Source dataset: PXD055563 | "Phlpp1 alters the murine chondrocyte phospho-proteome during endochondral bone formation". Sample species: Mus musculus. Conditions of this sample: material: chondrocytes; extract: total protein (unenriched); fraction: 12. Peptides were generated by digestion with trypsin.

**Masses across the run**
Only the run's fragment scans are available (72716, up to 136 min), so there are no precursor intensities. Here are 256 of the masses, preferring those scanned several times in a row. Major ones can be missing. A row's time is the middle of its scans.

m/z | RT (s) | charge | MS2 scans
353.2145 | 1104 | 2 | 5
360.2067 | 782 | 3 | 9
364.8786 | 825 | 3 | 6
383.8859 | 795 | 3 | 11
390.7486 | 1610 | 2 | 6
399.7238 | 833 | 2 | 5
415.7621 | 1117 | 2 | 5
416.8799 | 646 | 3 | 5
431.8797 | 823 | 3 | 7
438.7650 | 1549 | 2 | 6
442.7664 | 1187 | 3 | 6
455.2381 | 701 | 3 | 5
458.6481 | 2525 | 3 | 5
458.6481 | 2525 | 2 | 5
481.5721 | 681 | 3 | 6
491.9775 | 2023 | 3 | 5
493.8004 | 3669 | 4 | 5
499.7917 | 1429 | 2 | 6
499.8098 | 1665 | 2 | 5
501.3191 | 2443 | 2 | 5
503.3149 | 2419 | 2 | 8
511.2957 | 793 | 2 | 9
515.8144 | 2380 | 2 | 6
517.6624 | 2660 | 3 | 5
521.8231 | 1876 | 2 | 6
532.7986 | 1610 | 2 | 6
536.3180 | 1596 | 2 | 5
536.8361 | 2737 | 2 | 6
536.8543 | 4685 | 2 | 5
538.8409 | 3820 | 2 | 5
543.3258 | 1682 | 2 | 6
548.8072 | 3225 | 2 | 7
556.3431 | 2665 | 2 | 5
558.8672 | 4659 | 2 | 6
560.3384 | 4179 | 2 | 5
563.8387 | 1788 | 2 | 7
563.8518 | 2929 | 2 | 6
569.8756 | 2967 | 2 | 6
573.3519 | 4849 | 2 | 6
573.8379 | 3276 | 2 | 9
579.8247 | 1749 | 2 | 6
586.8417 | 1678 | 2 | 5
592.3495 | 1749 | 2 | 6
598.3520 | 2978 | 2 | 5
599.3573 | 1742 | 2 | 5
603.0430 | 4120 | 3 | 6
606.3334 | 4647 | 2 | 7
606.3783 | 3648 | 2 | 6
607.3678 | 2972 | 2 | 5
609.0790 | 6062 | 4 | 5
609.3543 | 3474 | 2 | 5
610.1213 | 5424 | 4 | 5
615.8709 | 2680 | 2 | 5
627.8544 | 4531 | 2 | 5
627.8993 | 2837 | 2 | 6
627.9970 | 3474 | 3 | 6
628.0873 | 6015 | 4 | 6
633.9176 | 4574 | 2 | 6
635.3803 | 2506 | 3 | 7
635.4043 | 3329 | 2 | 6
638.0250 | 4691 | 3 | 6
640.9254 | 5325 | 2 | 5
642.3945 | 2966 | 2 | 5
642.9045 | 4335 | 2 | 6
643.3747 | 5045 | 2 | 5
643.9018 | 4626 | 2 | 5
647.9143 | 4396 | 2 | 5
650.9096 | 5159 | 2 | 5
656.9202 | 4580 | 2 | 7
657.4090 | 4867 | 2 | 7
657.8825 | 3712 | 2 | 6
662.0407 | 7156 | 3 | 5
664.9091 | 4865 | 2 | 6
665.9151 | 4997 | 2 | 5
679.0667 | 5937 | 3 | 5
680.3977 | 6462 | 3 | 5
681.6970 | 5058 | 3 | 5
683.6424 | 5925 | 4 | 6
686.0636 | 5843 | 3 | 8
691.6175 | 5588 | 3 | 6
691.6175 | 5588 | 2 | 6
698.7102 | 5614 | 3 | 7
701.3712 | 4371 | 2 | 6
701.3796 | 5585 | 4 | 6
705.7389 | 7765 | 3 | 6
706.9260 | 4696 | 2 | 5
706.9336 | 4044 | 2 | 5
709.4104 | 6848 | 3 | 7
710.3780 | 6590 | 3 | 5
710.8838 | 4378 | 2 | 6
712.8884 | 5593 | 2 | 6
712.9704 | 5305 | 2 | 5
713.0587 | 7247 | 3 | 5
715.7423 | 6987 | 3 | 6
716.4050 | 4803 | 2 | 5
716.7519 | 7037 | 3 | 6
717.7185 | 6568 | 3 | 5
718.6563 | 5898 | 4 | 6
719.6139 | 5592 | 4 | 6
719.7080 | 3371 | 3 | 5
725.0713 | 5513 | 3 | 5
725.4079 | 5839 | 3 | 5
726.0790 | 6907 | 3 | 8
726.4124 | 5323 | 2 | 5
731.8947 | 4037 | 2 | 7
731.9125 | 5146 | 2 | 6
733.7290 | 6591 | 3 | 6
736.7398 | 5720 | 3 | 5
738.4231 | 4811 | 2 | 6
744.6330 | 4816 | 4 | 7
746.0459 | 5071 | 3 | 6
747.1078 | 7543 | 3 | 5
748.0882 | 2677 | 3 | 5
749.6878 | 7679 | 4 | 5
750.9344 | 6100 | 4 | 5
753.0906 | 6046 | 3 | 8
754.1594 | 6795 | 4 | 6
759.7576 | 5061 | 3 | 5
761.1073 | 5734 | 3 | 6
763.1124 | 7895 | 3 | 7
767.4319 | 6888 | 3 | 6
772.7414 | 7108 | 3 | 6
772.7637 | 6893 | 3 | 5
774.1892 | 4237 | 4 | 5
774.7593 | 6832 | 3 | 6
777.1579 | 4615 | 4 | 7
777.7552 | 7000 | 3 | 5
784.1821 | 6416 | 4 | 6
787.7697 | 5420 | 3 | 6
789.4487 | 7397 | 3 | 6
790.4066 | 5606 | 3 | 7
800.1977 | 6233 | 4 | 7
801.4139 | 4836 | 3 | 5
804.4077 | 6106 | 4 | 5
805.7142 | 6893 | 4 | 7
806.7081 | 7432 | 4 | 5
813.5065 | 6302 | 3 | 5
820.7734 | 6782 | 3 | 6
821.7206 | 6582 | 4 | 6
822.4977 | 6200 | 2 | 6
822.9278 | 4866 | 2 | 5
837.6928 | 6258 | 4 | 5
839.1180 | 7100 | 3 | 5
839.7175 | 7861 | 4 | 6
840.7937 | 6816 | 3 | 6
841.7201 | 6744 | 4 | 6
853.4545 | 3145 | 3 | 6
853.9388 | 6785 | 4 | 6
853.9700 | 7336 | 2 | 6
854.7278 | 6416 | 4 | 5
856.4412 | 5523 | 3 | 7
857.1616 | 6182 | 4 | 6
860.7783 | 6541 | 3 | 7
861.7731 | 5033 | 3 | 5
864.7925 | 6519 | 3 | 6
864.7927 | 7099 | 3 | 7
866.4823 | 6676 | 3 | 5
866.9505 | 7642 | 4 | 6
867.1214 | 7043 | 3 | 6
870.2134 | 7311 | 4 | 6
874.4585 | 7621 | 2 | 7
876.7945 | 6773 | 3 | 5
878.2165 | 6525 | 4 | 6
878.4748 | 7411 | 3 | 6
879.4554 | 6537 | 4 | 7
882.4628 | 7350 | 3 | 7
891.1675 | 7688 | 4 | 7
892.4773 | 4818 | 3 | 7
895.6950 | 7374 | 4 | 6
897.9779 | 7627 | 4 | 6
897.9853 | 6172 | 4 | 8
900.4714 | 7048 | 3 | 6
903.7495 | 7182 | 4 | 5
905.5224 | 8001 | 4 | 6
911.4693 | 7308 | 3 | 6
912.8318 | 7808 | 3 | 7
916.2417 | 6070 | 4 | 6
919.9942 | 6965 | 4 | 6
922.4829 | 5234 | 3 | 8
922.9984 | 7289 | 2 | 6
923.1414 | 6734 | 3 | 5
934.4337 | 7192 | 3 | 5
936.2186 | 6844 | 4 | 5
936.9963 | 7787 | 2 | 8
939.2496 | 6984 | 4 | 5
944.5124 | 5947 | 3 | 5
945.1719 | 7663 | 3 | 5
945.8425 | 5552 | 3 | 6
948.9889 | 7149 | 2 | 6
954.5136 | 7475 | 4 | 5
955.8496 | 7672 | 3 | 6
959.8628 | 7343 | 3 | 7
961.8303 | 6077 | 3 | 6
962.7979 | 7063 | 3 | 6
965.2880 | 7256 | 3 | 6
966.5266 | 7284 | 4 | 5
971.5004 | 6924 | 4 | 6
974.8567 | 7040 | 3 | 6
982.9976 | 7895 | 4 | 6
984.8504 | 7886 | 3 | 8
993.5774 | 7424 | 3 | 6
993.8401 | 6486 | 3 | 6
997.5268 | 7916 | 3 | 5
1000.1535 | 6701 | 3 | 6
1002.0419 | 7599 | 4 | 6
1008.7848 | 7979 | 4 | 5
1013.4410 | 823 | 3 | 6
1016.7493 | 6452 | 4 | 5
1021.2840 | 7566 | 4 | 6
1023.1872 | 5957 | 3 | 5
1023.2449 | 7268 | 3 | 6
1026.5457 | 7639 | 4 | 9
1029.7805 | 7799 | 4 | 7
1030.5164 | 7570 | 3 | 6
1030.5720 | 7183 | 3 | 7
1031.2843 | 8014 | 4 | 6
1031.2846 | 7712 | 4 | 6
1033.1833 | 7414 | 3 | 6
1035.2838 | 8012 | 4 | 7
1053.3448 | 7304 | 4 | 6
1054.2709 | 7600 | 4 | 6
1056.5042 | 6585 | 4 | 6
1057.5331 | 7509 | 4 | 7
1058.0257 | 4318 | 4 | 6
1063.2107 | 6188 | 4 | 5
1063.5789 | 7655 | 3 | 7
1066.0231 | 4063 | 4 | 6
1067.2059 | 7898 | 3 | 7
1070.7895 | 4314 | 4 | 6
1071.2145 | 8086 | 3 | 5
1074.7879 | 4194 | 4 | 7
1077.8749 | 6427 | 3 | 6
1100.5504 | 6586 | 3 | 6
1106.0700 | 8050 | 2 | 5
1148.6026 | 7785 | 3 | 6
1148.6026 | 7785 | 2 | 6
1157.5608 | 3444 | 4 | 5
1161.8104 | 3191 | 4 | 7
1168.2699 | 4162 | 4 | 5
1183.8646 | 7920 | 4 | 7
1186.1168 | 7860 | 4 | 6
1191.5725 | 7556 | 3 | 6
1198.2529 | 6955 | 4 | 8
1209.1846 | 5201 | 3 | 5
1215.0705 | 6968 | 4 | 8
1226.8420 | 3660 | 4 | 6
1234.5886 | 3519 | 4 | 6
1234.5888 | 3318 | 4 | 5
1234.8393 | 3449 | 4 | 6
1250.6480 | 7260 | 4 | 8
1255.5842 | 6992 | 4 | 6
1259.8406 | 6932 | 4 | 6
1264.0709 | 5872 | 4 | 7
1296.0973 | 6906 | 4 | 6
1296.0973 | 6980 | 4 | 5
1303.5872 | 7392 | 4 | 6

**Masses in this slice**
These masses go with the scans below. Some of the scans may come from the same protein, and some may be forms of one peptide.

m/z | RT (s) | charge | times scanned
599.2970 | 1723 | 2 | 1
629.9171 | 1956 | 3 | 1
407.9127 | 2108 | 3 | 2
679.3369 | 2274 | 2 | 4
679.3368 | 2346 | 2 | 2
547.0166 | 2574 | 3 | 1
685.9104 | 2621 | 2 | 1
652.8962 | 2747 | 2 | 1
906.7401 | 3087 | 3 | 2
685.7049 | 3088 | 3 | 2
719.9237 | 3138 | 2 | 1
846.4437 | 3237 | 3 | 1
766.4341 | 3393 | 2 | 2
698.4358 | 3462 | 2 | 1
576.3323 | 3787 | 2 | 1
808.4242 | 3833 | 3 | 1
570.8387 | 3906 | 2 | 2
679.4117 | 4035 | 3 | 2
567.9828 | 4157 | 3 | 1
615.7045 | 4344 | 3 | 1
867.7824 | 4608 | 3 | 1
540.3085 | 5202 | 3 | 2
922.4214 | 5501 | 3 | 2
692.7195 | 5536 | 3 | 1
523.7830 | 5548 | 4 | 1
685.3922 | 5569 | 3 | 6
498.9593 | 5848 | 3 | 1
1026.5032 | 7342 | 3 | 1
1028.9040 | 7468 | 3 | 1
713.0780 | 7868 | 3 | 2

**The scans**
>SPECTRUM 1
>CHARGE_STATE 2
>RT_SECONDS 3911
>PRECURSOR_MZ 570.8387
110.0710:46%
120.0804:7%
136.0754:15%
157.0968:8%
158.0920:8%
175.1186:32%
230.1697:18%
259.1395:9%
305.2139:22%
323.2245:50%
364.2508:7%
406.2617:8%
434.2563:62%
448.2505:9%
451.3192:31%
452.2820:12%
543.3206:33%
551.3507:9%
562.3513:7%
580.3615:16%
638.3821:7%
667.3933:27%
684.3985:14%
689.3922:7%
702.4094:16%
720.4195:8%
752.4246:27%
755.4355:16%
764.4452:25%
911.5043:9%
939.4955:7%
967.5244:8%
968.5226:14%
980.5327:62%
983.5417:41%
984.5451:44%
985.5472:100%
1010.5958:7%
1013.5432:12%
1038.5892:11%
Proposed peptides:
- [TMTpro]-FVSNITR: very likely, 90%
From: DNA (cytosine-5)-methyltransferase 1 (Dnmt1, P13864)
Fragment ions:
F immonium: 120.0804
y(1)-NH3: 158.0920
y(1): 175.1186
y(2)-NH3: 259.1395
whole tag: 305.2139
b(1): 452.2820
b(2): 551.3507
b(3): 638.3821
y(6): 689.3922
b(4): 752.4246

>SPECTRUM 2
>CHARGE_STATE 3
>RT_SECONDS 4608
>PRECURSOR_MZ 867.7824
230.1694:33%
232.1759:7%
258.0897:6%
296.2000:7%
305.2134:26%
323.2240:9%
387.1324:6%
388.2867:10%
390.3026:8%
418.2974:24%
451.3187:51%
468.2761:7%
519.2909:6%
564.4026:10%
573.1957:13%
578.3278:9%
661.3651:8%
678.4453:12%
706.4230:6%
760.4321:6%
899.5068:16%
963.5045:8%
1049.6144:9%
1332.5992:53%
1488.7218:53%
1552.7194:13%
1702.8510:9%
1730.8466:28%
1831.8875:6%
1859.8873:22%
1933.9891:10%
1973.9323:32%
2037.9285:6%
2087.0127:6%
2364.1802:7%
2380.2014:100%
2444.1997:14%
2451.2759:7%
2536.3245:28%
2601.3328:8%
Proposed peptides:
- [TMTpro]-LC[Carbamidomethyl]M[Oxidation]VRPC[Carbamidomethyl]EADLEENIK[TMTpro]: very likely, 90%
From: CCN family member 2 (Ccn2, P29268)
Fragment ions:
whole tag: 305.2134
int(PC[Carbamidomethyl]E): 387.1324
a(1): 390.3026
b(1): 418.2974
y(1): 451.3187
y(2): 564.4026
int(PC[Carbamidomethyl]EAD): 573.1957
b(2): 578.3278
b(3)-CH4SO: 661.3651
y(3): 678.4453
b(4)-CH4SO: 760.4321
b(5)-NH3: 963.5045
y(6): 1049.6144
b(10)-CH4SO: 1488.7218
b(10): 1552.7194
b(12)-CH4SO: 1730.8466
b(13)-CH4SO: 1859.8873
b(14)-CH4SO: 1973.9323
b(14): 2037.9285
b(15)-CH4SO: 2087.0127
prec: 2601.3328

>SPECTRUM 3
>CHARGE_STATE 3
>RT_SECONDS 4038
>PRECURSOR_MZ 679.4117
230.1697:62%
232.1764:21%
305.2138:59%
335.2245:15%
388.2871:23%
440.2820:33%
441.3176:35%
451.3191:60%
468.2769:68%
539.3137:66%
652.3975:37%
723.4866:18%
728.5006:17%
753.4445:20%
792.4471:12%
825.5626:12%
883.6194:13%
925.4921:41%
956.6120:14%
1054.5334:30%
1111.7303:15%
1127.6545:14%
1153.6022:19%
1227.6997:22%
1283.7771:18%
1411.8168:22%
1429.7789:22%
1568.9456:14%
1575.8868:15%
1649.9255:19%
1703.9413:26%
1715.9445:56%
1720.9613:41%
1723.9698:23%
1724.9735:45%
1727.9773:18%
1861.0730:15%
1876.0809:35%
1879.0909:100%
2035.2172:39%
Proposed peptides:
- [TMTpro]-YALTGDEVK[TMTpro]K[TMTpro]: near certain, 99%
From: Small ribosomal subunit protein eS4 (Rps4x, P62702)
Fragment ions:
whole tag: 305.2138
a(1): 440.2820
y(1): 451.3191
b(1): 468.2769
b(2): 539.3137
b(3): 652.3975
b(4): 753.4445
y(2): 883.6194
b(6): 925.4921
b(7): 1054.5334
y(4): 1111.7303
b(8): 1153.6022
y(6): 1283.7771
y(9): 1568.9456

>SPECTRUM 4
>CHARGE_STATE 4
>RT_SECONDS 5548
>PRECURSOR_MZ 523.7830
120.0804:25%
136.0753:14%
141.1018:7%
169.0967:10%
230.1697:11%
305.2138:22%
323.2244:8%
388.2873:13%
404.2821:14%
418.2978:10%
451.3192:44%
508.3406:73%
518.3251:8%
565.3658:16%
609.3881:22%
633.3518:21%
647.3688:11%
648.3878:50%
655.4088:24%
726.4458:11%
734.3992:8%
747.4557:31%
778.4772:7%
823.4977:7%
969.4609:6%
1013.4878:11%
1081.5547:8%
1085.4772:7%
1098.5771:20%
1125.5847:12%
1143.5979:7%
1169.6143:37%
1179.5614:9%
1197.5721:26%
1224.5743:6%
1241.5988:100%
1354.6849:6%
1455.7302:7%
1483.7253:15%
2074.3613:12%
Proposed peptides:
- [TMTpro]-VNDTIQIDLETGK[TMTpro] and a calcium ion in place of two protons (+37.947 Da), position not fixed by the fragments: very likely, 90%
From: Small ribosomal subunit protein eS4 (Rps4x, P62702)
Fragment ions:
whole tag: 305.2138
b(1): 404.2821
y(1): 451.3192
y(2): 508.3406
b(2): 518.3251
y(3): 609.3881
b(3): 633.3518
b(4): 734.3992
b(8)-NH3: 1224.5743
b(8): 1241.5988
b(9): 1354.6849
a(10): 1455.7302
b(10): 1483.7253

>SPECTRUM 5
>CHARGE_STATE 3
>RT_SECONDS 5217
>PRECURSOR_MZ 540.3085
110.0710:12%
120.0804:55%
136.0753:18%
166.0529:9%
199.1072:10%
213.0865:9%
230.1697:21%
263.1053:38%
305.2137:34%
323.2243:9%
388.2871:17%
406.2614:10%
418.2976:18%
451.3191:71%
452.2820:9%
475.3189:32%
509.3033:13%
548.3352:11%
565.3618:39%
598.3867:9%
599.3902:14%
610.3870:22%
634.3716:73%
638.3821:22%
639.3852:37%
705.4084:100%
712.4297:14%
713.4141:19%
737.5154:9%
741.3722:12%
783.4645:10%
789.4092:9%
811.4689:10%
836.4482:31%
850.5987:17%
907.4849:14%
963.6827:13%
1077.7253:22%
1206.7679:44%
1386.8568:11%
Proposed peptides:
- [TMTpro]-TLDAMAFNK[TMTpro]: near certain, 99%
From: Beta-hexosaminidase subunit beta (Hexb, P20060)
Fragment ions:
F immonium: 120.0804
whole tag: 305.2137
b(1): 406.2614
y(1): 451.3191
y(2)-NH3: 548.3352
y(2): 565.3618
b(3): 634.3716
b(4): 705.4084
y(3): 712.4297
y(4): 783.4645
b(5): 836.4482
b(6): 907.4849

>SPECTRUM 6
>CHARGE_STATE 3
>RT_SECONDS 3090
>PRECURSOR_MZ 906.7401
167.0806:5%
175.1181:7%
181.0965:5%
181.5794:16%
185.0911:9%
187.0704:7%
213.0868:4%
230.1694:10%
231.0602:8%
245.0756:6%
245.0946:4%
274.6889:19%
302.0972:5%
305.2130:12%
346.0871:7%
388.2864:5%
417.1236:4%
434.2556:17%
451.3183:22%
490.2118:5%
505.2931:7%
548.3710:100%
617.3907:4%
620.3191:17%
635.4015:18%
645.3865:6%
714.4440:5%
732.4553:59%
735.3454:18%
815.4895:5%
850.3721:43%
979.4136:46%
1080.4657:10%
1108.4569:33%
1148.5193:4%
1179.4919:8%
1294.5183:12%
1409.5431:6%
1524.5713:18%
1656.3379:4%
Proposed peptides:
- [TMTpro]-EADDDEEADDDVSEM[Oxidation]PSPK[TMTpro]: near certain, 99%
From: DNA (cytosine-5)-methyltransferase 1 (Dnmt1, P13864)
Fragment ions:
int(PS-H2O): 167.0806
int(PS): 185.0911
int(AD): 187.0704
int(DD): 231.0602
int(DE): 245.0756
int(M[Oxidation]P): 245.0946
y(2)++: 274.6889
int(ADD): 302.0972
whole tag: 305.2130
int(DDD): 346.0871
int(ADDD): 417.1236
b(1): 434.2556
y(1): 451.3183
b(2): 505.2931
y(2): 548.3710
y(3)-H2O: 617.3907
b(3): 620.3191
y(3): 635.4015
y(4)-H2O: 714.4440
y(4): 732.4553
b(4): 735.3454
y(5)-CH4SO: 815.4895
b(5): 850.3721
b(6): 979.4136
a(7): 1080.4657
b(7): 1108.4569
b(8): 1179.4919
b(9): 1294.5183
b(10): 1409.5431
b(11): 1524.5713

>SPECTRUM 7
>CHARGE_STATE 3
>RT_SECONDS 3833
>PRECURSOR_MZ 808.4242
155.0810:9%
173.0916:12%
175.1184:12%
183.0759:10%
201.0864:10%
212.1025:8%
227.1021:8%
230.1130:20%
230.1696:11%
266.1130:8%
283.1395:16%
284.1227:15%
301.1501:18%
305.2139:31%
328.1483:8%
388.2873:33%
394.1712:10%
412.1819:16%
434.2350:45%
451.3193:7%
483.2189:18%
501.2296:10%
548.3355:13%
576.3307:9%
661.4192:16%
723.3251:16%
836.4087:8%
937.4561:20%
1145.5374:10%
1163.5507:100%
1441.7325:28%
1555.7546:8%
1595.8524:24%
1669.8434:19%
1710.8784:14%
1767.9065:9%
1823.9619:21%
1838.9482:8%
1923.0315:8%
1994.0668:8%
Proposed peptides:
- EATQAVLDK[TMTpro]PETLSSDASTR: near certain, 99%
From: Very long-chain specific acyl-CoA dehydrogenase, mitochondrial (Acadvl, P50544)
Fragment ions:
a(2): 173.0916
y(1): 175.1184
b(2)-H2O: 183.0759
b(2): 201.0864
int(TQ-H2O): 212.1025
int(PE): 227.1021
int(TQ): 230.1130
int(ATQ-H2O): 283.1395
b(3)-H2O: 284.1227
int(ATQ): 301.1501
whole tag: 305.2139
int(PET): 328.1483
b(4)-H2O: 412.1819
y(4): 434.2350
b(5)-H2O: 483.2189
b(5): 501.2296
int(DK[TMTpro]): 548.3355
int(LDK[TMTpro]): 661.4192
y(7): 723.3251
y(8): 836.4087
y(9): 937.4561
y(11)-H2O: 1145.5374
y(11): 1163.5507
y(12): 1595.8524
y(13): 1710.8784
y(14): 1823.9619
y(15): 1923.0315
y(16): 1994.0668

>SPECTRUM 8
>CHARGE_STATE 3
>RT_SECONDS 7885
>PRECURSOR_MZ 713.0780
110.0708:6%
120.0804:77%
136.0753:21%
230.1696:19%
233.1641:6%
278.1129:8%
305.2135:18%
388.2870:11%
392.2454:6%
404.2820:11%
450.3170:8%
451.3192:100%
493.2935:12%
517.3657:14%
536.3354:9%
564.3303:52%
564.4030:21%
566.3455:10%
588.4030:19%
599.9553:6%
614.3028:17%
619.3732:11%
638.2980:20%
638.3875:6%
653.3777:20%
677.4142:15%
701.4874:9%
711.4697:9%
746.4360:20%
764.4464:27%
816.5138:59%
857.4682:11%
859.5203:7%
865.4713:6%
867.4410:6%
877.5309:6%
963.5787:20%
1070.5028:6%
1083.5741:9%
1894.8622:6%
Proposed peptides:
- [TMTpro]-VIALDFLGFGFSDK[TMTpro]: near certain, 99%
From: Mesoderm-specific transcript protein (Mest, Q07646)
Fragment ions:
F immonium: 120.0804
whole tag: 305.2135
b(1): 404.2820
y(1): 451.3192
b(2): 517.3657
y(2): 566.3455
b(3): 588.4030
y(3): 653.3777
b(4): 701.4874
b(5): 816.5138
y(5): 857.4682
b(6): 963.5787

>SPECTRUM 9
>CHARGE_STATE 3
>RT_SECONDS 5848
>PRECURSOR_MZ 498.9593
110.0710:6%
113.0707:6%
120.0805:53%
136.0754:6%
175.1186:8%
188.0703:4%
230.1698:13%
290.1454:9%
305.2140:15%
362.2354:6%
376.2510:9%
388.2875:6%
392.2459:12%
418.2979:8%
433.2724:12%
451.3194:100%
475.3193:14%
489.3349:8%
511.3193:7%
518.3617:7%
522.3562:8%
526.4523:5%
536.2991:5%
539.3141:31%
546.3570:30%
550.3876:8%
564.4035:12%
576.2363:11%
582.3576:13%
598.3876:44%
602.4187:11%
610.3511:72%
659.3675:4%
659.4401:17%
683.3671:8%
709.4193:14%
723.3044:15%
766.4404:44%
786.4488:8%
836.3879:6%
Proposed peptides:
- [TMTpro]-SFAVGMFK[TMTpro]: near certain, 99%
From: Very long-chain specific acyl-CoA dehydrogenase, mitochondrial (Acadvl, P50544)
Fragment ions:
F immonium: 120.0805
whole tag: 305.2140
b(1): 392.2459
y(1): 451.3194
a(2): 511.3193
b(2): 539.3141
a(3): 582.3576
y(2): 598.3876
b(3): 610.3511
b(4): 709.4193
b(5): 766.4404
y(4): 786.4488

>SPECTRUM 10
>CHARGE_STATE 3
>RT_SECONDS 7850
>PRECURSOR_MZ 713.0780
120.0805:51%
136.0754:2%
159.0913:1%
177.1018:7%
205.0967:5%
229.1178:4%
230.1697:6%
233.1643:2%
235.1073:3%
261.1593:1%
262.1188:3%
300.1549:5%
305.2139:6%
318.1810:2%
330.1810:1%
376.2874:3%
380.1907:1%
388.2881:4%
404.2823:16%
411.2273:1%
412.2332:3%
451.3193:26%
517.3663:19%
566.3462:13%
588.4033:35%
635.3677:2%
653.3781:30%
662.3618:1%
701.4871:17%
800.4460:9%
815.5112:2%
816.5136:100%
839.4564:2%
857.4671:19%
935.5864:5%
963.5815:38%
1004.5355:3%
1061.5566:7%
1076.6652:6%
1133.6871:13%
The same precursor as scan 8. Recurring here: scan 8's b(3), b(4), b(5), b(6), y(1), y(2), y(3) and y(5).
Proposed peptides:
- [TMTpro]-VIALDFLGFGFSDK[TMTpro]: near certain, 99%
From: Mesoderm-specific transcript protein (Mest, Q07646)
Fragment ions:
F immonium: 120.0805
int(GF-CO): 177.1018
int(GF): 205.0967
int(LD): 229.1178
int(FL-CO): 233.1643
int(FS): 235.1073
int(FL): 261.1593
int(GFG): 262.1188
int(ALD): 300.1549
whole tag: 305.2139
int(FLG): 318.1810
a(1): 376.2874
b(1): 404.2823
y(1): 451.3193
b(2): 517.3663
y(2): 566.3462
b(3): 588.4033
y(3)-H2O: 635.3677
y(3): 653.3781
b(4): 701.4871
y(4): 800.4460
b(5): 816.5136
y(5)-H2O: 839.4564
y(5): 857.4671
a(6): 935.5864
b(6): 963.5815
y(6): 1004.5355
y(7): 1061.5566
b(7): 1076.6652
b(8): 1133.6871

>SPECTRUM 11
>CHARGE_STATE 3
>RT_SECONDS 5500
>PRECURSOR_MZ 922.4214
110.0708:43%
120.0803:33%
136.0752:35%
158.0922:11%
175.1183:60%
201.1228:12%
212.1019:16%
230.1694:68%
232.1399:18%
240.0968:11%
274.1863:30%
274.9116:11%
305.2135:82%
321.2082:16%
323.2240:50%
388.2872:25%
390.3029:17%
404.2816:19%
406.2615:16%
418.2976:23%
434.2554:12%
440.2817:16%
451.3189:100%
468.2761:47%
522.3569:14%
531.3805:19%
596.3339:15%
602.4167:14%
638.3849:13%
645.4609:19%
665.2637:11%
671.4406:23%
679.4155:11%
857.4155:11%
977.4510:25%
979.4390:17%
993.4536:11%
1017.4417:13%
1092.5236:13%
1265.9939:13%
Proposed peptides:
- [TMTpro]-YQC[Carbamidomethyl]TC[Carbamidomethyl]LDGAVGC[Carbamidomethyl]VPLC[Carbamidomethyl]SMDVR: very likely, 90%
From: CCN family member 2 (Ccn2, P29268)
Fragment ions:
Y immonium: 136.0752
y(1)-NH3: 158.0922
y(1): 175.1183
y(2): 274.1863
whole tag: 305.2135
a(1): 440.2817
b(1): 468.2761
b(2): 596.3339
b(4): 857.4155
y(8): 977.4510
b(5): 1017.4417

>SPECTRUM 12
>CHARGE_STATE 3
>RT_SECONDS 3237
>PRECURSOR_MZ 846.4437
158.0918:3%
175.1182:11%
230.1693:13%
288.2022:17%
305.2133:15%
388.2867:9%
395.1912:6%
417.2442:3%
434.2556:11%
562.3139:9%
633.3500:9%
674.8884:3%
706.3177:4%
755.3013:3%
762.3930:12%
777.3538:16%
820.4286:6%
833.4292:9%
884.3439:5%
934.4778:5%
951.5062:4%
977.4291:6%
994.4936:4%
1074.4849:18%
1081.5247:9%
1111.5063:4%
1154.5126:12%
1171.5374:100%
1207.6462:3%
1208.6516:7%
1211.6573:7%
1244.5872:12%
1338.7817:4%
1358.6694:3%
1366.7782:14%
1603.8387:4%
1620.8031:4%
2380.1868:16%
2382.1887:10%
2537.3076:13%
Proposed peptides:
- [TMTpro]-EQAEATK[TMTpro]PPAEAC[Carbamidomethyl]EELR: near certain, 99%
From: Ankycorbin (Rai14, Q9EP71)
Fragment ions:
y(1)-NH3: 158.0918
y(1): 175.1182
y(2): 288.2022
whole tag: 305.2133
int(PPAE): 395.1912
y(3): 417.2442
b(1): 434.2556
b(2): 562.3139
b(3): 633.3500
b(7)-H2O++: 674.8884
y(5): 706.3177
b(4): 762.3930
y(6): 777.3538
b(5): 833.4292
b(6): 934.4778
y(8): 977.4291
y(9): 1074.4849
y(10)-NH3: 1154.5126
y(10): 1171.5374
a(7): 1338.7817
b(7): 1366.7782
y(11): 1603.8387
prec: 2537.3076

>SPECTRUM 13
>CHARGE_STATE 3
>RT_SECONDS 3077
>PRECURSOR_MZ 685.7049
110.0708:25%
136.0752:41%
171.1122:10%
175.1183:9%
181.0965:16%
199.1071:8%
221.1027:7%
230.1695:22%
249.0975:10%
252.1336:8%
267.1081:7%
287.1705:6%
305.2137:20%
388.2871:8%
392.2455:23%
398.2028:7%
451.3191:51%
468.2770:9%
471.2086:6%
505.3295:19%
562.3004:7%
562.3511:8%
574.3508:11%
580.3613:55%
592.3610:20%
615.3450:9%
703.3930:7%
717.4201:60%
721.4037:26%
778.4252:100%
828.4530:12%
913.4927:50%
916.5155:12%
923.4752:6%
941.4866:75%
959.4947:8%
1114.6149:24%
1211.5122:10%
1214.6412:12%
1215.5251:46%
Proposed peptides:
- [TMTpro]-SLSEGYPTAQHEK[TMTpro]: near certain, 99%
From: Very long-chain specific acyl-CoA dehydrogenase, mitochondrial (Acadvl, P50544)
Fragment ions:
H immonium: 110.0708
Y immonium: 136.0752
int(PT-CO): 171.1122
int(PT-H2O): 181.0965
int(PT): 199.1071
int(HE-H2O): 249.0975
int(HE): 267.1081
whole tag: 305.2137
b(1): 392.2455
int(PTAQ): 398.2028
y(1): 451.3191
b(2): 505.3295
y(2)-H2O: 562.3511
b(3)-H2O: 574.3508
y(2): 580.3613
b(3): 592.3610
b(4)-H2O: 703.3930
y(3): 717.4201
b(4): 721.4037
b(5): 778.4252
y(4)-NH3: 828.4530
a(6): 913.4927
y(5): 916.5155
b(6)-H2O: 923.4752
b(6): 941.4866
y(7): 1114.6149

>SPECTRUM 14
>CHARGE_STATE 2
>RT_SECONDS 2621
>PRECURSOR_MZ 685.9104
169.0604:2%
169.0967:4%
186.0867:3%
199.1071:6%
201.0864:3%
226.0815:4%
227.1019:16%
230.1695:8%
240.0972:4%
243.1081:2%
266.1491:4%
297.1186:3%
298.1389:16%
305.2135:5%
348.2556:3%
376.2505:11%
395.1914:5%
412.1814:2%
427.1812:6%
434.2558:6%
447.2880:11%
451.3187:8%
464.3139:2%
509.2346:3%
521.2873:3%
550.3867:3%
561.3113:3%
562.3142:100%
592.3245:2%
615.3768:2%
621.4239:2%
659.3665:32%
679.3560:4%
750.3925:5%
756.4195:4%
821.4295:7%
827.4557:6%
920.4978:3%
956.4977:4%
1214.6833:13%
Proposed peptides:
- [TMTpro]-ESASAAVK[TMTpro]: very likely, 90%
From: DNA (cytosine-5)-methyltransferase 1 (Dnmt1, P13864)
Fragment ions:
whole tag: 305.2135
b(1): 434.2558
y(1): 451.3187
b(2): 521.2873
y(2): 550.3867
b(3): 592.3245
y(3): 621.4239
b(4): 679.3560
b(5): 750.3925
b(6): 821.4295
b(7): 920.4978

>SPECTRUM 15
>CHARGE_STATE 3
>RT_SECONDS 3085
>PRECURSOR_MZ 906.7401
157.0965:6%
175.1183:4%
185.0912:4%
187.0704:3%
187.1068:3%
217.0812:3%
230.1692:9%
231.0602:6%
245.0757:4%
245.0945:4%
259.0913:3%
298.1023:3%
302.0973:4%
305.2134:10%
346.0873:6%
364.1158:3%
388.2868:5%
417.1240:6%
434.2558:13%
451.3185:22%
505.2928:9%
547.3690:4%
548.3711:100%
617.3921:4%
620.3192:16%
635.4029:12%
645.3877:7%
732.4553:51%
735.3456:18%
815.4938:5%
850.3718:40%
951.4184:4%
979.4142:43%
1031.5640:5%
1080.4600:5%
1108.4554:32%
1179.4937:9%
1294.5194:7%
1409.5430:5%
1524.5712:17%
Same precursor as scan 6 and at about the same time. The peaks in common include scan 6's b(8), b(9), b(10), b(11), y(1), y(2), y(3) and y(4).
Proposed peptides:
- [TMTpro]-EADDDEEADDDVSEM[Oxidation]PSPK[TMTpro]: near certain, 99%
From: DNA (cytosine-5)-methyltransferase 1 (Dnmt1, P13864)
Fragment ions:
int(PS-CO): 157.0965
int(PS): 185.0912
int(AD): 187.0704
int(VS): 187.1068
int(SE): 217.0812
int(DD): 231.0602
int(DE): 245.0757
int(M[Oxidation]P): 245.0945
int(EE): 259.0913
int(ADD): 302.0973
whole tag: 305.2134
int(DDD): 346.0873
int(SEM[Oxidation]): 364.1158
int(ADDD): 417.1240
b(1): 434.2558
y(1): 451.3185
b(2): 505.2928
y(2): 548.3711
y(3)-H2O: 617.3921
b(3): 620.3192
y(3): 635.4029
y(4): 732.4553
b(4): 735.3456
y(5)-CH4SO: 815.4938
b(5): 850.3718
a(6): 951.4184
b(6): 979.4142
y(7)-CH4SO: 1031.5640
a(7): 1080.4600
b(7): 1108.4554
b(8): 1179.4937
b(9): 1294.5194
b(10): 1409.5430
b(11): 1524.5712

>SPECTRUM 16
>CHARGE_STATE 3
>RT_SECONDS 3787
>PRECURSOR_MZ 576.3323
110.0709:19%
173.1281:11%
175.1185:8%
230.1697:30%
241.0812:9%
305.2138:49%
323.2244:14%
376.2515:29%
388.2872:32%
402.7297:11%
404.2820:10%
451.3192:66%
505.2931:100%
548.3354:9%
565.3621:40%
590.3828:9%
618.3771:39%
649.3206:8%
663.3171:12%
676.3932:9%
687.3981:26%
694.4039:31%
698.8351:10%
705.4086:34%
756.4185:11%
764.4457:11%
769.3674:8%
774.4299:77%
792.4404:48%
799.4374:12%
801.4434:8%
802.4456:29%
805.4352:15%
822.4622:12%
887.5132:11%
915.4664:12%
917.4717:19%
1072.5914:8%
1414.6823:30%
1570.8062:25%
Proposed peptides:
- [TMTpro]-AEISSIQENK[TMTpro]: near certain, 99%
From: Ankycorbin (Rai14, Q9EP71)
Fragment ions:
whole tag: 305.2138
b(1): 376.2515
y(4)-H2O++: 402.7297
y(1): 451.3192
b(2): 505.2931
y(2)-NH3: 548.3354
y(2): 565.3621
a(3): 590.3828
b(3): 618.3771
y(3)-H2O: 676.3932
b(4)-H2O: 687.3981
y(3): 694.4039
b(4): 705.4086
a(5): 764.4457
b(5)-H2O: 774.4299
b(5): 792.4404
y(4)-NH3: 805.4352
y(4): 822.4622
b(6)-H2O: 887.5132

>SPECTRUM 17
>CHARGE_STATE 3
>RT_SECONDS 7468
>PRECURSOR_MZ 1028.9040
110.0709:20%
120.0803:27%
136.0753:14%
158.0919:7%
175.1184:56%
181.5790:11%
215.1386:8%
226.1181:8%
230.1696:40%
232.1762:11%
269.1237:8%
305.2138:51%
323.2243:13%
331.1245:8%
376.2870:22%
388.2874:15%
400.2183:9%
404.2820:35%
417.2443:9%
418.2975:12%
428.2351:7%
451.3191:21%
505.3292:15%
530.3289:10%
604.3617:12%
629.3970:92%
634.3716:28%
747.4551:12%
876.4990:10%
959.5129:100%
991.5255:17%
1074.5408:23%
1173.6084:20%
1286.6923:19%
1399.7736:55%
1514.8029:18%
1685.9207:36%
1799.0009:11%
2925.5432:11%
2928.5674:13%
Proposed peptides:
- [TMTpro]-VTELEDK[TMTpro]FDLLVDTNDVILER: near certain, 99%
From: Exosome complex component 10 (Exosc10, P56960)
Fragment ions:
F immonium: 120.0803
y(1)-NH3: 158.0919
y(1): 175.1184
whole tag: 305.2138
int(DTN): 331.1245
a(1): 376.2870
y(3)-NH3: 400.2183
b(1): 404.2820
y(3): 417.2443
b(2): 505.3292
y(4): 530.3289
y(5): 629.3970
b(3): 634.3716
b(4): 747.4551
b(5): 876.4990
y(8): 959.5129
b(6): 991.5255
y(9): 1074.5408
y(10): 1173.6084
y(11): 1286.6923
y(12): 1399.7736
y(13): 1514.8029
b(9): 1685.9207
b(10): 1799.0009

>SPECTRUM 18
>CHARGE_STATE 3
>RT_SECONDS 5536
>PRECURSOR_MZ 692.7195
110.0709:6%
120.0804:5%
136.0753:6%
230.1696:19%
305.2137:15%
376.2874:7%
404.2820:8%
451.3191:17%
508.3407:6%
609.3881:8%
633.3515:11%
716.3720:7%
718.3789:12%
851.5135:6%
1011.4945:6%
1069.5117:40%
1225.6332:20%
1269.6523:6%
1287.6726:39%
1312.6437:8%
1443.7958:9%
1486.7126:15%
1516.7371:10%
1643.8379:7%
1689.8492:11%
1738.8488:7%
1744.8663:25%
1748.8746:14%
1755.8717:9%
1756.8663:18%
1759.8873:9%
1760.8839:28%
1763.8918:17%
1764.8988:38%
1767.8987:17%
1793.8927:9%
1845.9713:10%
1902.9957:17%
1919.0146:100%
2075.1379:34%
Proposed peptides: no confident match

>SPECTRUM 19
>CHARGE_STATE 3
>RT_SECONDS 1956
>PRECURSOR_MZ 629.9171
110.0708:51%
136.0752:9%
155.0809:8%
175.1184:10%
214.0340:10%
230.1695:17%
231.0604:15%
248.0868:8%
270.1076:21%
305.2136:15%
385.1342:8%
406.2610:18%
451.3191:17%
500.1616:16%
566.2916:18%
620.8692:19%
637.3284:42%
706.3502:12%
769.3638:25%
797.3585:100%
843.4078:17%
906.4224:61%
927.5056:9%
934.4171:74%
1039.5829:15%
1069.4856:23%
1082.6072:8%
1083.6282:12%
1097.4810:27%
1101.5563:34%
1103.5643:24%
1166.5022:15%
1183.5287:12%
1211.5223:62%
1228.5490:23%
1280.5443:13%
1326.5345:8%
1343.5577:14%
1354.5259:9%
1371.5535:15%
Proposed peptides:
- [TMTpro]-TC[Carbamidomethyl]AC[Carbamidomethyl]HYNC[Carbamidomethyl]PGDND: near certain, 99%
From: CCN family member 2 (Ccn2, P29268)
Fragment ions:
H immonium: 110.0708
Y immonium: 136.0752
int(PG): 155.0809
y(2)-NH3: 231.0604
y(2): 248.0868
int(PGD): 270.1076
whole tag: 305.2136
b(1): 406.2610
y(5)-NH3: 500.1616
b(2): 566.2916
b(3): 637.3284
a(4): 769.3638
b(4): 797.3585
a(5): 906.4224
b(5): 934.4171
a(6): 1069.4856
b(6): 1097.4810
a(7): 1183.5287
b(7): 1211.5223
a(8): 1343.5577
b(8)-NH3: 1354.5259
b(8): 1371.5535

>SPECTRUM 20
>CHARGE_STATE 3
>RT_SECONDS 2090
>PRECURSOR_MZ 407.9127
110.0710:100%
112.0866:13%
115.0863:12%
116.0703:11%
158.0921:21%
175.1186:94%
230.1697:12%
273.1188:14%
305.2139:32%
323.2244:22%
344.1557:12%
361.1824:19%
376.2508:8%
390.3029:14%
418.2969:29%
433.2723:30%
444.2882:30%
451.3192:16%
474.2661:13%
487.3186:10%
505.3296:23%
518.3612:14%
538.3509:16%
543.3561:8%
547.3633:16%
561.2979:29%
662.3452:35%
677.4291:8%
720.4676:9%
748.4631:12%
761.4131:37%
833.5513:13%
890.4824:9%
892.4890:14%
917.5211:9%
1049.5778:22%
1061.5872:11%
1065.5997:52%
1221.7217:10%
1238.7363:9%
Proposed peptides:
- [TMTpro]-RVTSIADR: near certain, 99%
From: Ribose-phosphate pyrophosphokinase 1 (Prps1, Q9D7G0) (or a close relative)
Fragment ions:
R-NH3 immonium: 112.0866
y(1)-NH3: 158.0921
y(1): 175.1186
y(2)-NH3: 273.1188
whole tag: 305.2139
y(3)-NH3: 344.1557
y(3): 361.1824
y(4): 474.2661
b(2)-NH3: 543.3561
y(5): 561.2979
y(6): 662.3452
a(4): 720.4676
b(4): 748.4631
y(7): 761.4131
prec: 1221.7217

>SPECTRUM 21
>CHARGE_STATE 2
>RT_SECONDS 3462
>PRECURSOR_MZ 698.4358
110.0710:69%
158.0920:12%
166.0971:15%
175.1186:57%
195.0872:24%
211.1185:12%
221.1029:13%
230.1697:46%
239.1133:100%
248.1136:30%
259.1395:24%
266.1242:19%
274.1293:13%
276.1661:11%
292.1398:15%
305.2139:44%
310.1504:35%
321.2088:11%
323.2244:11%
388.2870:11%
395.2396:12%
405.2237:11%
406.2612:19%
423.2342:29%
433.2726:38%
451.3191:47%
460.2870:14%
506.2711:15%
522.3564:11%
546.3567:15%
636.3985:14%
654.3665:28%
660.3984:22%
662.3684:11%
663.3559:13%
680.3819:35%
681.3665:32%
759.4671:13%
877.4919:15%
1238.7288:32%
Proposed peptides: no confident match

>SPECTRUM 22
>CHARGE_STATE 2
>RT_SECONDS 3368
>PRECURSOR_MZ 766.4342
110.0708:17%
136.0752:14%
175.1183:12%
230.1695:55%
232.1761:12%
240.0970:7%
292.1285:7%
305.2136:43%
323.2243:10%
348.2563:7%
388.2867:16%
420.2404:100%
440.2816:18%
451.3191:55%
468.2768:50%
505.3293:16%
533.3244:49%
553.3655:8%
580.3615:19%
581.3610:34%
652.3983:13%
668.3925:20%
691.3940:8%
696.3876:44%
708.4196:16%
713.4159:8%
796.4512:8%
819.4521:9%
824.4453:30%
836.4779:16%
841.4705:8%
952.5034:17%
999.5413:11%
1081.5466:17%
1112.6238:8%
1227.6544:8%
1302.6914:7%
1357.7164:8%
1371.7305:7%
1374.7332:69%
Proposed peptides:
- [TMTpro]-DLYQQEK[TMTpro]: near certain, 99%
From: Calcium-transporting ATPase type 2C member 1 (Atp2c1, Q80XR2)
Fragment ions:
Y immonium: 136.0752
int(YQ): 292.1285
whole tag: 305.2136
b(1): 420.2404
y(1): 451.3191
a(2): 505.3293
b(2): 533.3244
y(2): 580.3615
a(3): 668.3925
y(3)-NH3: 691.3940
b(3): 696.3876
y(3): 708.4196
a(4): 796.4512
y(4)-NH3: 819.4521
b(4): 824.4453
y(4): 836.4779
b(5): 952.5034
y(5): 999.5413
b(6): 1081.5466
y(6): 1112.6238

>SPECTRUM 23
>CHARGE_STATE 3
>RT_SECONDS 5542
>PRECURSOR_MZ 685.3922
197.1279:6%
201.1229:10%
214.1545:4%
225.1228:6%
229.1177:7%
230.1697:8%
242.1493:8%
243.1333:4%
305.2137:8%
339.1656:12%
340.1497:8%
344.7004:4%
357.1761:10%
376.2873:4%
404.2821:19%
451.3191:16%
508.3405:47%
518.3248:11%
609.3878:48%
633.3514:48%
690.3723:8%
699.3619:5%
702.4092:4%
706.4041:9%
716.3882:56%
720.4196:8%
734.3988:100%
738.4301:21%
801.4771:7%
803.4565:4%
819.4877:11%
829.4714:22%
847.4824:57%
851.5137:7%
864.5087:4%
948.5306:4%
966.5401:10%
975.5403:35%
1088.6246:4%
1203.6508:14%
Relative to scan 4, this peptide measures about 37.95 Da lighter. Shared peaks include scan 4's b(1), b(2), b(3), b(4), y(1), y(2) and y(3). Shifted by that mass: that scan's b(8) to 1203.6508.
Proposed peptides:
- [TMTpro]-VNDTIQIDLETGK[TMTpro]: near certain, 99%
From: Small ribosomal subunit protein eS4 (Rps4x, P62702)
Fragment ions:
int(ID-CO): 201.1229
int(IQ-CO): 214.1545
int(LE-H2O): 225.1228
int(ID): 229.1177
int(IQ): 242.1493
int(LE): 243.1333
whole tag: 305.2137
int(QID): 357.1761
a(1): 376.2873
b(1): 404.2821
y(1): 451.3191
y(2): 508.3405
b(2): 518.3248
y(3): 609.3878
b(3): 633.3514
y(10)-H2O++: 702.4092
a(4): 706.4041
b(4)-H2O: 716.3882
y(4)-H2O: 720.4196
b(4): 734.3988
y(4): 738.4301
a(5): 819.4877
b(5)-H2O: 829.4714
b(5): 847.4824
y(5): 851.5137
y(6)-H2O: 948.5306
y(6): 966.5401
b(6): 975.5403
b(7): 1088.6246
b(8): 1203.6508

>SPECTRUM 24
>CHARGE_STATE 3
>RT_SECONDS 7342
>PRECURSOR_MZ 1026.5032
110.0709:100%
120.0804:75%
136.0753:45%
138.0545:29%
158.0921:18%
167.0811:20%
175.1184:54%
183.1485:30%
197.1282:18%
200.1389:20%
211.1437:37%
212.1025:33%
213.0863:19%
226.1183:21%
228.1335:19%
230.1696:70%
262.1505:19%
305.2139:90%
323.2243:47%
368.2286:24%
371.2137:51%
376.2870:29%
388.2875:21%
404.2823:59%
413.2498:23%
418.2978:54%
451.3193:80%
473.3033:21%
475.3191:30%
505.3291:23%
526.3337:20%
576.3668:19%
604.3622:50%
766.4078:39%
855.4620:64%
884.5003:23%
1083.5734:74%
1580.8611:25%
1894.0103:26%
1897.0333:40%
Proposed peptides: unassigned

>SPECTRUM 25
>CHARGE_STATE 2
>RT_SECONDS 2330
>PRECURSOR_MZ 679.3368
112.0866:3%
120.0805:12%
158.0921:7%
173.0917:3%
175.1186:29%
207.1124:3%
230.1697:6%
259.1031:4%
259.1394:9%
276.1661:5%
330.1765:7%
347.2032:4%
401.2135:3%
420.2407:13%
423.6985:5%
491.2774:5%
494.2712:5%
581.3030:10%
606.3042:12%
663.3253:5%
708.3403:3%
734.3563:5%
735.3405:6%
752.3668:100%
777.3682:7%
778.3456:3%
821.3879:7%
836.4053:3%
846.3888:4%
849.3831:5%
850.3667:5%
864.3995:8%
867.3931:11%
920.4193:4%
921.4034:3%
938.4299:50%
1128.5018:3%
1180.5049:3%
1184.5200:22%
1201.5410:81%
Proposed peptides:
- [TMTpro]-DAN[Deamidated]GNSFATR: near certain, 99%
From: Small ribosomal subunit protein eS4 (Rps4x, P62702)
Fragment ions:
R-NH3 immonium: 112.0866
F immonium: 120.0805
y(1)-NH3: 158.0921
int(AT): 173.0917
y(1): 175.1186
int(GNS): 259.1031
y(2)-NH3: 259.1394
y(2): 276.1661
y(3)-NH3: 330.1765
y(3): 347.2032
b(1): 420.2407
b(2): 491.2774
y(4): 494.2712
y(5): 581.3030
b(3): 606.3042
b(4): 663.3253
y(7)-H2O: 734.3563
y(7)-NH3: 735.3405
y(7): 752.3668
b(5): 777.3682
a(6): 836.4053
b(6)-H2O: 846.3888
y(8)-H2O: 849.3831
y(8)-NH3: 850.3667
b(6): 864.3995
y(8): 867.3931
y(9)-H2O: 920.4193
y(9)-NH3: 921.4034
y(9): 938.4299

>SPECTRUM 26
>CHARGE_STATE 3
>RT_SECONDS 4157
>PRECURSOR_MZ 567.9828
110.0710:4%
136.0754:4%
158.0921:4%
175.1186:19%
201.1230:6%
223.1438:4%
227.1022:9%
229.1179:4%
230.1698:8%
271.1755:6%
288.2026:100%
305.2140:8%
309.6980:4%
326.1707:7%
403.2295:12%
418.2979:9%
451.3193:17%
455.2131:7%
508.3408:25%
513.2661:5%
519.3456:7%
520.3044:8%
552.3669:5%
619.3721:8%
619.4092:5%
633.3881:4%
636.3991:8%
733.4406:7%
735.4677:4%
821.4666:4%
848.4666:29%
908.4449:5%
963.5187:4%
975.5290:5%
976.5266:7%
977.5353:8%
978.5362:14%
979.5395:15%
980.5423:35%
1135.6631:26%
Proposed peptides:
- [TMTpro]-SQLC[Carbamidomethyl]DLETK[TMTpro]: very likely, 90%
From: DNA (cytosine-5)-methyltransferase 1 (Dnmt1, P13864)
Fragment ions:
whole tag: 305.2140
y(1): 451.3193
b(2): 520.3044
y(2): 552.3669
b(3): 633.3881
b(5): 908.4449

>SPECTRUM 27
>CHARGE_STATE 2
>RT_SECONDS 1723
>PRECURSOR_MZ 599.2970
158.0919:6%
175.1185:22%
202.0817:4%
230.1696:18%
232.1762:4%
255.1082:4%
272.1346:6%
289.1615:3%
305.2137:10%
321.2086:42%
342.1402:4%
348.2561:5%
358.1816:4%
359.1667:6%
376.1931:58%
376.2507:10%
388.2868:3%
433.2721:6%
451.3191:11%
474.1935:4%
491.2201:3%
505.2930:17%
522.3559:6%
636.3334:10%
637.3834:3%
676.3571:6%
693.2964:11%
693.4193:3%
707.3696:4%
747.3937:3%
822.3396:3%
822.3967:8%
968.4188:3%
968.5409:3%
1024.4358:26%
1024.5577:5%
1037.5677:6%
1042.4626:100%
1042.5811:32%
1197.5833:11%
Proposed peptides:
- [TMTpro]-AEMADSNR: near certain, 99%
From: DNA (cytosine-5)-methyltransferase 1 (Dnmt1, P13864)
Fragment ions:
y(1)-NH3: 158.0919
y(1): 175.1185
y(2)-NH3: 272.1346
y(2): 289.1615
whole tag: 305.2137
a(1): 348.2561
y(3)-H2O: 358.1816
y(3)-NH3: 359.1667
y(3): 376.1931
b(1): 376.2507
y(4)-NH3: 474.1935
y(4): 491.2201
b(2): 505.2930
b(3): 636.3334
y(6): 693.2964
b(4): 707.3696
y(7): 822.3396
b(5): 822.3967
prec: 1197.5833

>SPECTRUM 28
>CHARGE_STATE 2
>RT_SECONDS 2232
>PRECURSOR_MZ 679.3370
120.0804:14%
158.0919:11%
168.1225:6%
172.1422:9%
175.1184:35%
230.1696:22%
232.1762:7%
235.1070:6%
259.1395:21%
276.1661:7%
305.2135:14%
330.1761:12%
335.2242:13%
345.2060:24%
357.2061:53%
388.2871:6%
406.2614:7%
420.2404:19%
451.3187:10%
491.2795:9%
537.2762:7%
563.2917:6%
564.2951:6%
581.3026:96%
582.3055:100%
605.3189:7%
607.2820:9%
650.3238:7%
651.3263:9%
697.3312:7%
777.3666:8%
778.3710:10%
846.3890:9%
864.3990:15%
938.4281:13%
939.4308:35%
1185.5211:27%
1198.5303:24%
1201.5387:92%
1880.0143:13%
The same precursor as scan 25, but 2 min earlier. A modification may sit on another residue here, which would move the fragments between the two sites. Recurring here: scan 25's b(1), b(2), b(5), b(6), y(1), y(2), y(5) and y(9).
Proposed peptides:
- [TMTpro]-DANGN[Deamidated]SFATR: near certain, 99%
From: Small ribosomal subunit protein eS4 (Rps4x, P62702)
Fragment ions:
F immonium: 120.0804
y(1)-NH3: 158.0919
y(1): 175.1184
y(2)-NH3: 259.1395
y(2): 276.1661
whole tag: 305.2135
y(3)-NH3: 330.1761
b(1): 420.2404
b(2): 491.2795
y(5)-H2O: 563.2917
y(5): 581.3026
b(3): 605.3189
b(5): 777.3666
b(6)-H2O: 846.3890
b(6): 864.3990
y(9): 938.4281

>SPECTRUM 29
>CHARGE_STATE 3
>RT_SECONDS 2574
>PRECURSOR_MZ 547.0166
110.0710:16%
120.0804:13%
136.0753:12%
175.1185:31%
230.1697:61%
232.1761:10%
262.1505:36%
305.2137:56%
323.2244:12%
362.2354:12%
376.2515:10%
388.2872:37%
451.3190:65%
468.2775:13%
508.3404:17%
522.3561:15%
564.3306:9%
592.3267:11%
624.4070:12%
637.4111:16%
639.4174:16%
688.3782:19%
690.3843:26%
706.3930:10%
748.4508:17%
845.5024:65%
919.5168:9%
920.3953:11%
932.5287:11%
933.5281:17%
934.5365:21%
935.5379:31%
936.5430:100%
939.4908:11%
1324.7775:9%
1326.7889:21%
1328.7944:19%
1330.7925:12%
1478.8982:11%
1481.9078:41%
Proposed peptides:
- [TMTpro]-GK[TMTpro]PPEAK[TMTpro]: near certain, 99%
From: Probable tRNA (uracil-O(2)-)-methyltransferase (Trmt44, Q9D2Q2)
Fragment ions:
whole tag: 305.2137
b(1): 362.2354
y(1): 451.3190
y(2): 522.3561
y(4): 748.4508
y(5): 845.5024

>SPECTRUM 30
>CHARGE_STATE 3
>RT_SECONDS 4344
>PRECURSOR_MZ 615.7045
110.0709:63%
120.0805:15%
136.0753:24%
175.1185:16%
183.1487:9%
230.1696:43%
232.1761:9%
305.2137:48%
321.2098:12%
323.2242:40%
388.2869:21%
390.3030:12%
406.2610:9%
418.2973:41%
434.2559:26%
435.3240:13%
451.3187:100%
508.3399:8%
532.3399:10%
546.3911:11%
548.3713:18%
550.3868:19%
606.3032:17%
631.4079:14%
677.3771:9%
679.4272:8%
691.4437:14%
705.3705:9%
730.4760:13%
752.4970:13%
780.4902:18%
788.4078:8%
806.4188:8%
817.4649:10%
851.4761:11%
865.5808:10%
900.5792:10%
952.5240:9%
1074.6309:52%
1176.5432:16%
Proposed peptides:
- LK[TMTpro]YALTGDEVK[TMTpro]: near certain, 99%
From: Small ribosomal subunit protein eS4 (Rps4x, P62702)
Fragment ions:
Y immonium: 136.0753
whole tag: 305.2137
y(1): 451.3187
b(2): 546.3911
y(2): 550.3868
y(3): 679.4272
b(3)-H2O: 691.4437
a(4): 752.4970
b(4): 780.4902
y(5): 851.4761
y(6): 952.5240

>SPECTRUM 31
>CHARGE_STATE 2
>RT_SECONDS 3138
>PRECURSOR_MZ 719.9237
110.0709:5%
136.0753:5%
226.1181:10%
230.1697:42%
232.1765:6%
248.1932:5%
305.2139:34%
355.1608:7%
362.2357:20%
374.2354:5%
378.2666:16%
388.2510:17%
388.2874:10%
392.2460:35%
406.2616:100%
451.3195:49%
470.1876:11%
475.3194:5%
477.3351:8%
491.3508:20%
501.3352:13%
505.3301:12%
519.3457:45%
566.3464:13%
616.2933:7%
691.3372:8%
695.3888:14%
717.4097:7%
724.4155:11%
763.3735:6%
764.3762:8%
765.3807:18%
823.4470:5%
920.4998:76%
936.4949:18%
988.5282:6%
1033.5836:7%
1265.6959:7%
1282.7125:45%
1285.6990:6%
Proposed peptides:
- [TMTpro]-TIPQEDK[TMTpro]: near certain, 99%
From: Ribose-phosphate pyrophosphokinase 1 (Prps1, Q9D7G0) (or a close relative)
Fragment ions:
int(PQ): 226.1181
whole tag: 305.2139
int(PQE): 355.1608
a(1): 378.2666
b(1): 406.2616
y(1): 451.3195
int(PQED): 470.1876
a(2): 491.3508
b(2)-H2O: 501.3352
b(2): 519.3457
y(2): 566.3464
y(3): 695.3888
y(4): 823.4470
y(5): 920.4998
b(6): 988.5282
y(6): 1033.5836

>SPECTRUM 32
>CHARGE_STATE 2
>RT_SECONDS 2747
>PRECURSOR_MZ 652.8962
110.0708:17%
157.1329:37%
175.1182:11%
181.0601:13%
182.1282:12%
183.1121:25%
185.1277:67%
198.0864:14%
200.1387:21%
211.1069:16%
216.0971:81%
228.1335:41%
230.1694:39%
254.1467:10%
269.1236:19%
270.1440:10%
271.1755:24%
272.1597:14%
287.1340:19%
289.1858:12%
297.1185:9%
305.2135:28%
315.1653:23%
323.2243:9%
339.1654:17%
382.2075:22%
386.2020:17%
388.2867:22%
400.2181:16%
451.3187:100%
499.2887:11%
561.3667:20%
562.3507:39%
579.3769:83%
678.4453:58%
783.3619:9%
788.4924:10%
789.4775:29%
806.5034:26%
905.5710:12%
Proposed peptides:
- LASQVQVQK[TMTpro]: near certain, 99%
From: Exosome complex component 10 (Exosc10, P56960)
Fragment ions:
a(2): 157.1329
b(2): 185.1277
int(SQ-H2O): 198.0864
int(QV-CO): 200.1387
int(SQ): 216.0971
int(QV): 228.1335
b(3)-H2O: 254.1467
int(ASQ-H2O): 269.1236
b(3): 272.1597
int(ASQ): 287.1340
whole tag: 305.2135
int(SQV): 315.1653
b(4)-H2O: 382.2075
int(ASQV): 386.2020
b(4): 400.2181
y(1): 451.3187
b(5): 499.2887
y(2)-H2O: 561.3667
y(2)-NH3: 562.3507
y(2): 579.3769
y(3): 678.4453
y(4)-H2O: 788.4924
y(4)-NH3: 789.4775
y(4): 806.5034
y(5): 905.5710

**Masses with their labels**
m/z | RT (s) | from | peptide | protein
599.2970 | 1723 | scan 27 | [TMTpro]-AEMADSNR | Dnmt1
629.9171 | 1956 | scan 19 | [TMTpro]-TC[Carbamidomethyl]AC[Carbamidomethyl]HYNC[Carbamidomethyl]PGDND | Ccn2
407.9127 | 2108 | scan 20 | [TMTpro]-RVTSIADR | Prps1 (or a close relative)
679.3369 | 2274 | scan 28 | [TMTpro]-DANGN[Deamidated]SFATR | Rps4x
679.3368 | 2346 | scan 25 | [TMTpro]-DAN[Deamidated]GNSFATR | Rps4x
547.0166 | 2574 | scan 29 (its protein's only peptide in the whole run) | [TMTpro]-GK[TMTpro]PPEAK[TMTpro] | Trmt44 (rests on one peptide)
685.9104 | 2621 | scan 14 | [TMTpro]-ESASAAVK[TMTpro] | Dnmt1
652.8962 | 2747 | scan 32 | LASQVQVQK[TMTpro] | Exosc10
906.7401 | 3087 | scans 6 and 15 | [TMTpro]-EADDDEEADDDVSEM[Oxidation]PSPK[TMTpro] | Dnmt1
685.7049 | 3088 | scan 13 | [TMTpro]-SLSEGYPTAQHEK[TMTpro] | Acadvl
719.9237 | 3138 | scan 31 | [TMTpro]-TIPQEDK[TMTpro] | Prps1 (or a close relative)
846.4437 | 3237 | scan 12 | [TMTpro]-EQAEATK[TMTpro]PPAEAC[Carbamidomethyl]EELR | Rai14
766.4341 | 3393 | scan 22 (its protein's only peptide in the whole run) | [TMTpro]-DLYQQEK[TMTpro] | Atp2c1 (rests on one peptide)
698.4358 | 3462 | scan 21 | unknown | -
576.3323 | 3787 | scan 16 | [TMTpro]-AEISSIQENK[TMTpro] | Rai14
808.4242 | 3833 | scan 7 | EATQAVLDK[TMTpro]PETLSSDASTR | Acadvl
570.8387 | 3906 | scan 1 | [TMTpro]-FVSNITR | Dnmt1
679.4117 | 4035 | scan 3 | [TMTpro]-YALTGDEVK[TMTpro]K[TMTpro] | Rps4x
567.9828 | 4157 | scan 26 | [TMTpro]-SQLC[Carbamidomethyl]DLETK[TMTpro] | Dnmt1
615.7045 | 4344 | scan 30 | LK[TMTpro]YALTGDEVK[TMTpro] | Rps4x
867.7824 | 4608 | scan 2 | [TMTpro]-LC[Carbamidomethyl]M[Oxidation]VRPC[Carbamidomethyl]EADLEENIK[TMTpro] | Ccn2
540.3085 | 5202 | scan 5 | [TMTpro]-TLDAMAFNK[TMTpro] | Hexb
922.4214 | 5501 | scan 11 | [TMTpro]-YQC[Carbamidomethyl]TC[Carbamidomethyl]LDGAVGC[Carbamidomethyl]VPLC[Carbamidomethyl]SMDVR | Ccn2
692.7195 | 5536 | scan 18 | unknown | -
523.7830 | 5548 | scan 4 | [TMTpro]-VNDTIQIDLETGK[TMTpro] with a calcium ion in place of two protons (+37.947 Da) (unlocalised) | Rps4x
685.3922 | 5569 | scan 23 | [TMTpro]-VNDTIQIDLETGK[TMTpro] | Rps4x
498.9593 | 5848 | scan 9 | [TMTpro]-SFAVGMFK[TMTpro] | Acadvl
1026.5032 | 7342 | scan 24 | unknown | -
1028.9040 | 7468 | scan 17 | [TMTpro]-VTELEDK[TMTpro]FDLLVDTNDVILER | Exosc10
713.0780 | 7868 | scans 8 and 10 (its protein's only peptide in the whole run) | [TMTpro]-VIALDFLGFGFSDK[TMTpro] | Mest (rests on one peptide)

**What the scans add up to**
- Scans 1, 6, 14, 15, 26 and 27: 5 peptides of DNA (cytosine-5)-methyltransferase 1 (Dnmt1, P13864). These scans cover residues 59-67, 117-124, 701-719, 1353-1359 and 1604-1611 of its 1620 residues.
- Scans 2, 11 and 19: 3 peptides of CCN family member 2 (Ccn2, P29268). These scans cover residues 121-141, 235-250 and 321-333 of its 348 residues.
- Scans 3, 4, 23, 25, 28 and 30: 4 peptides of Small ribosomal subunit protein eS4 (Rps4x, P62702). These scans cover residues 52-63, 156-168 and 212-221 of its 263 residues.
- Scans 7, 9 and 13: 3 peptides of Very long-chain specific acyl-CoA dehydrogenase, mitochondrial (Acadvl, P50544). These scans cover residues 44-63, 73-80 and 589-601 of its 656 residues.
- Scans 12 and 16: 2 peptides of Ankycorbin (Rai14, Q9EP71). These scans cover residues 314-323 and 564-580 of its 979 residues.
- Scans 17 and 32: 2 peptides of Exosome complex component 10 (Exosc10, P56960). These scans cover residues 103-123 and 726-734 of its 887 residues.
- Scans 20 and 31: 2 peptides of Ribose-phosphate pyrophosphokinase 1 (Prps1, Q9D7G0). These scans cover residues 177-184 and 274-280 of its 318 residues. Each could also come from a close relative.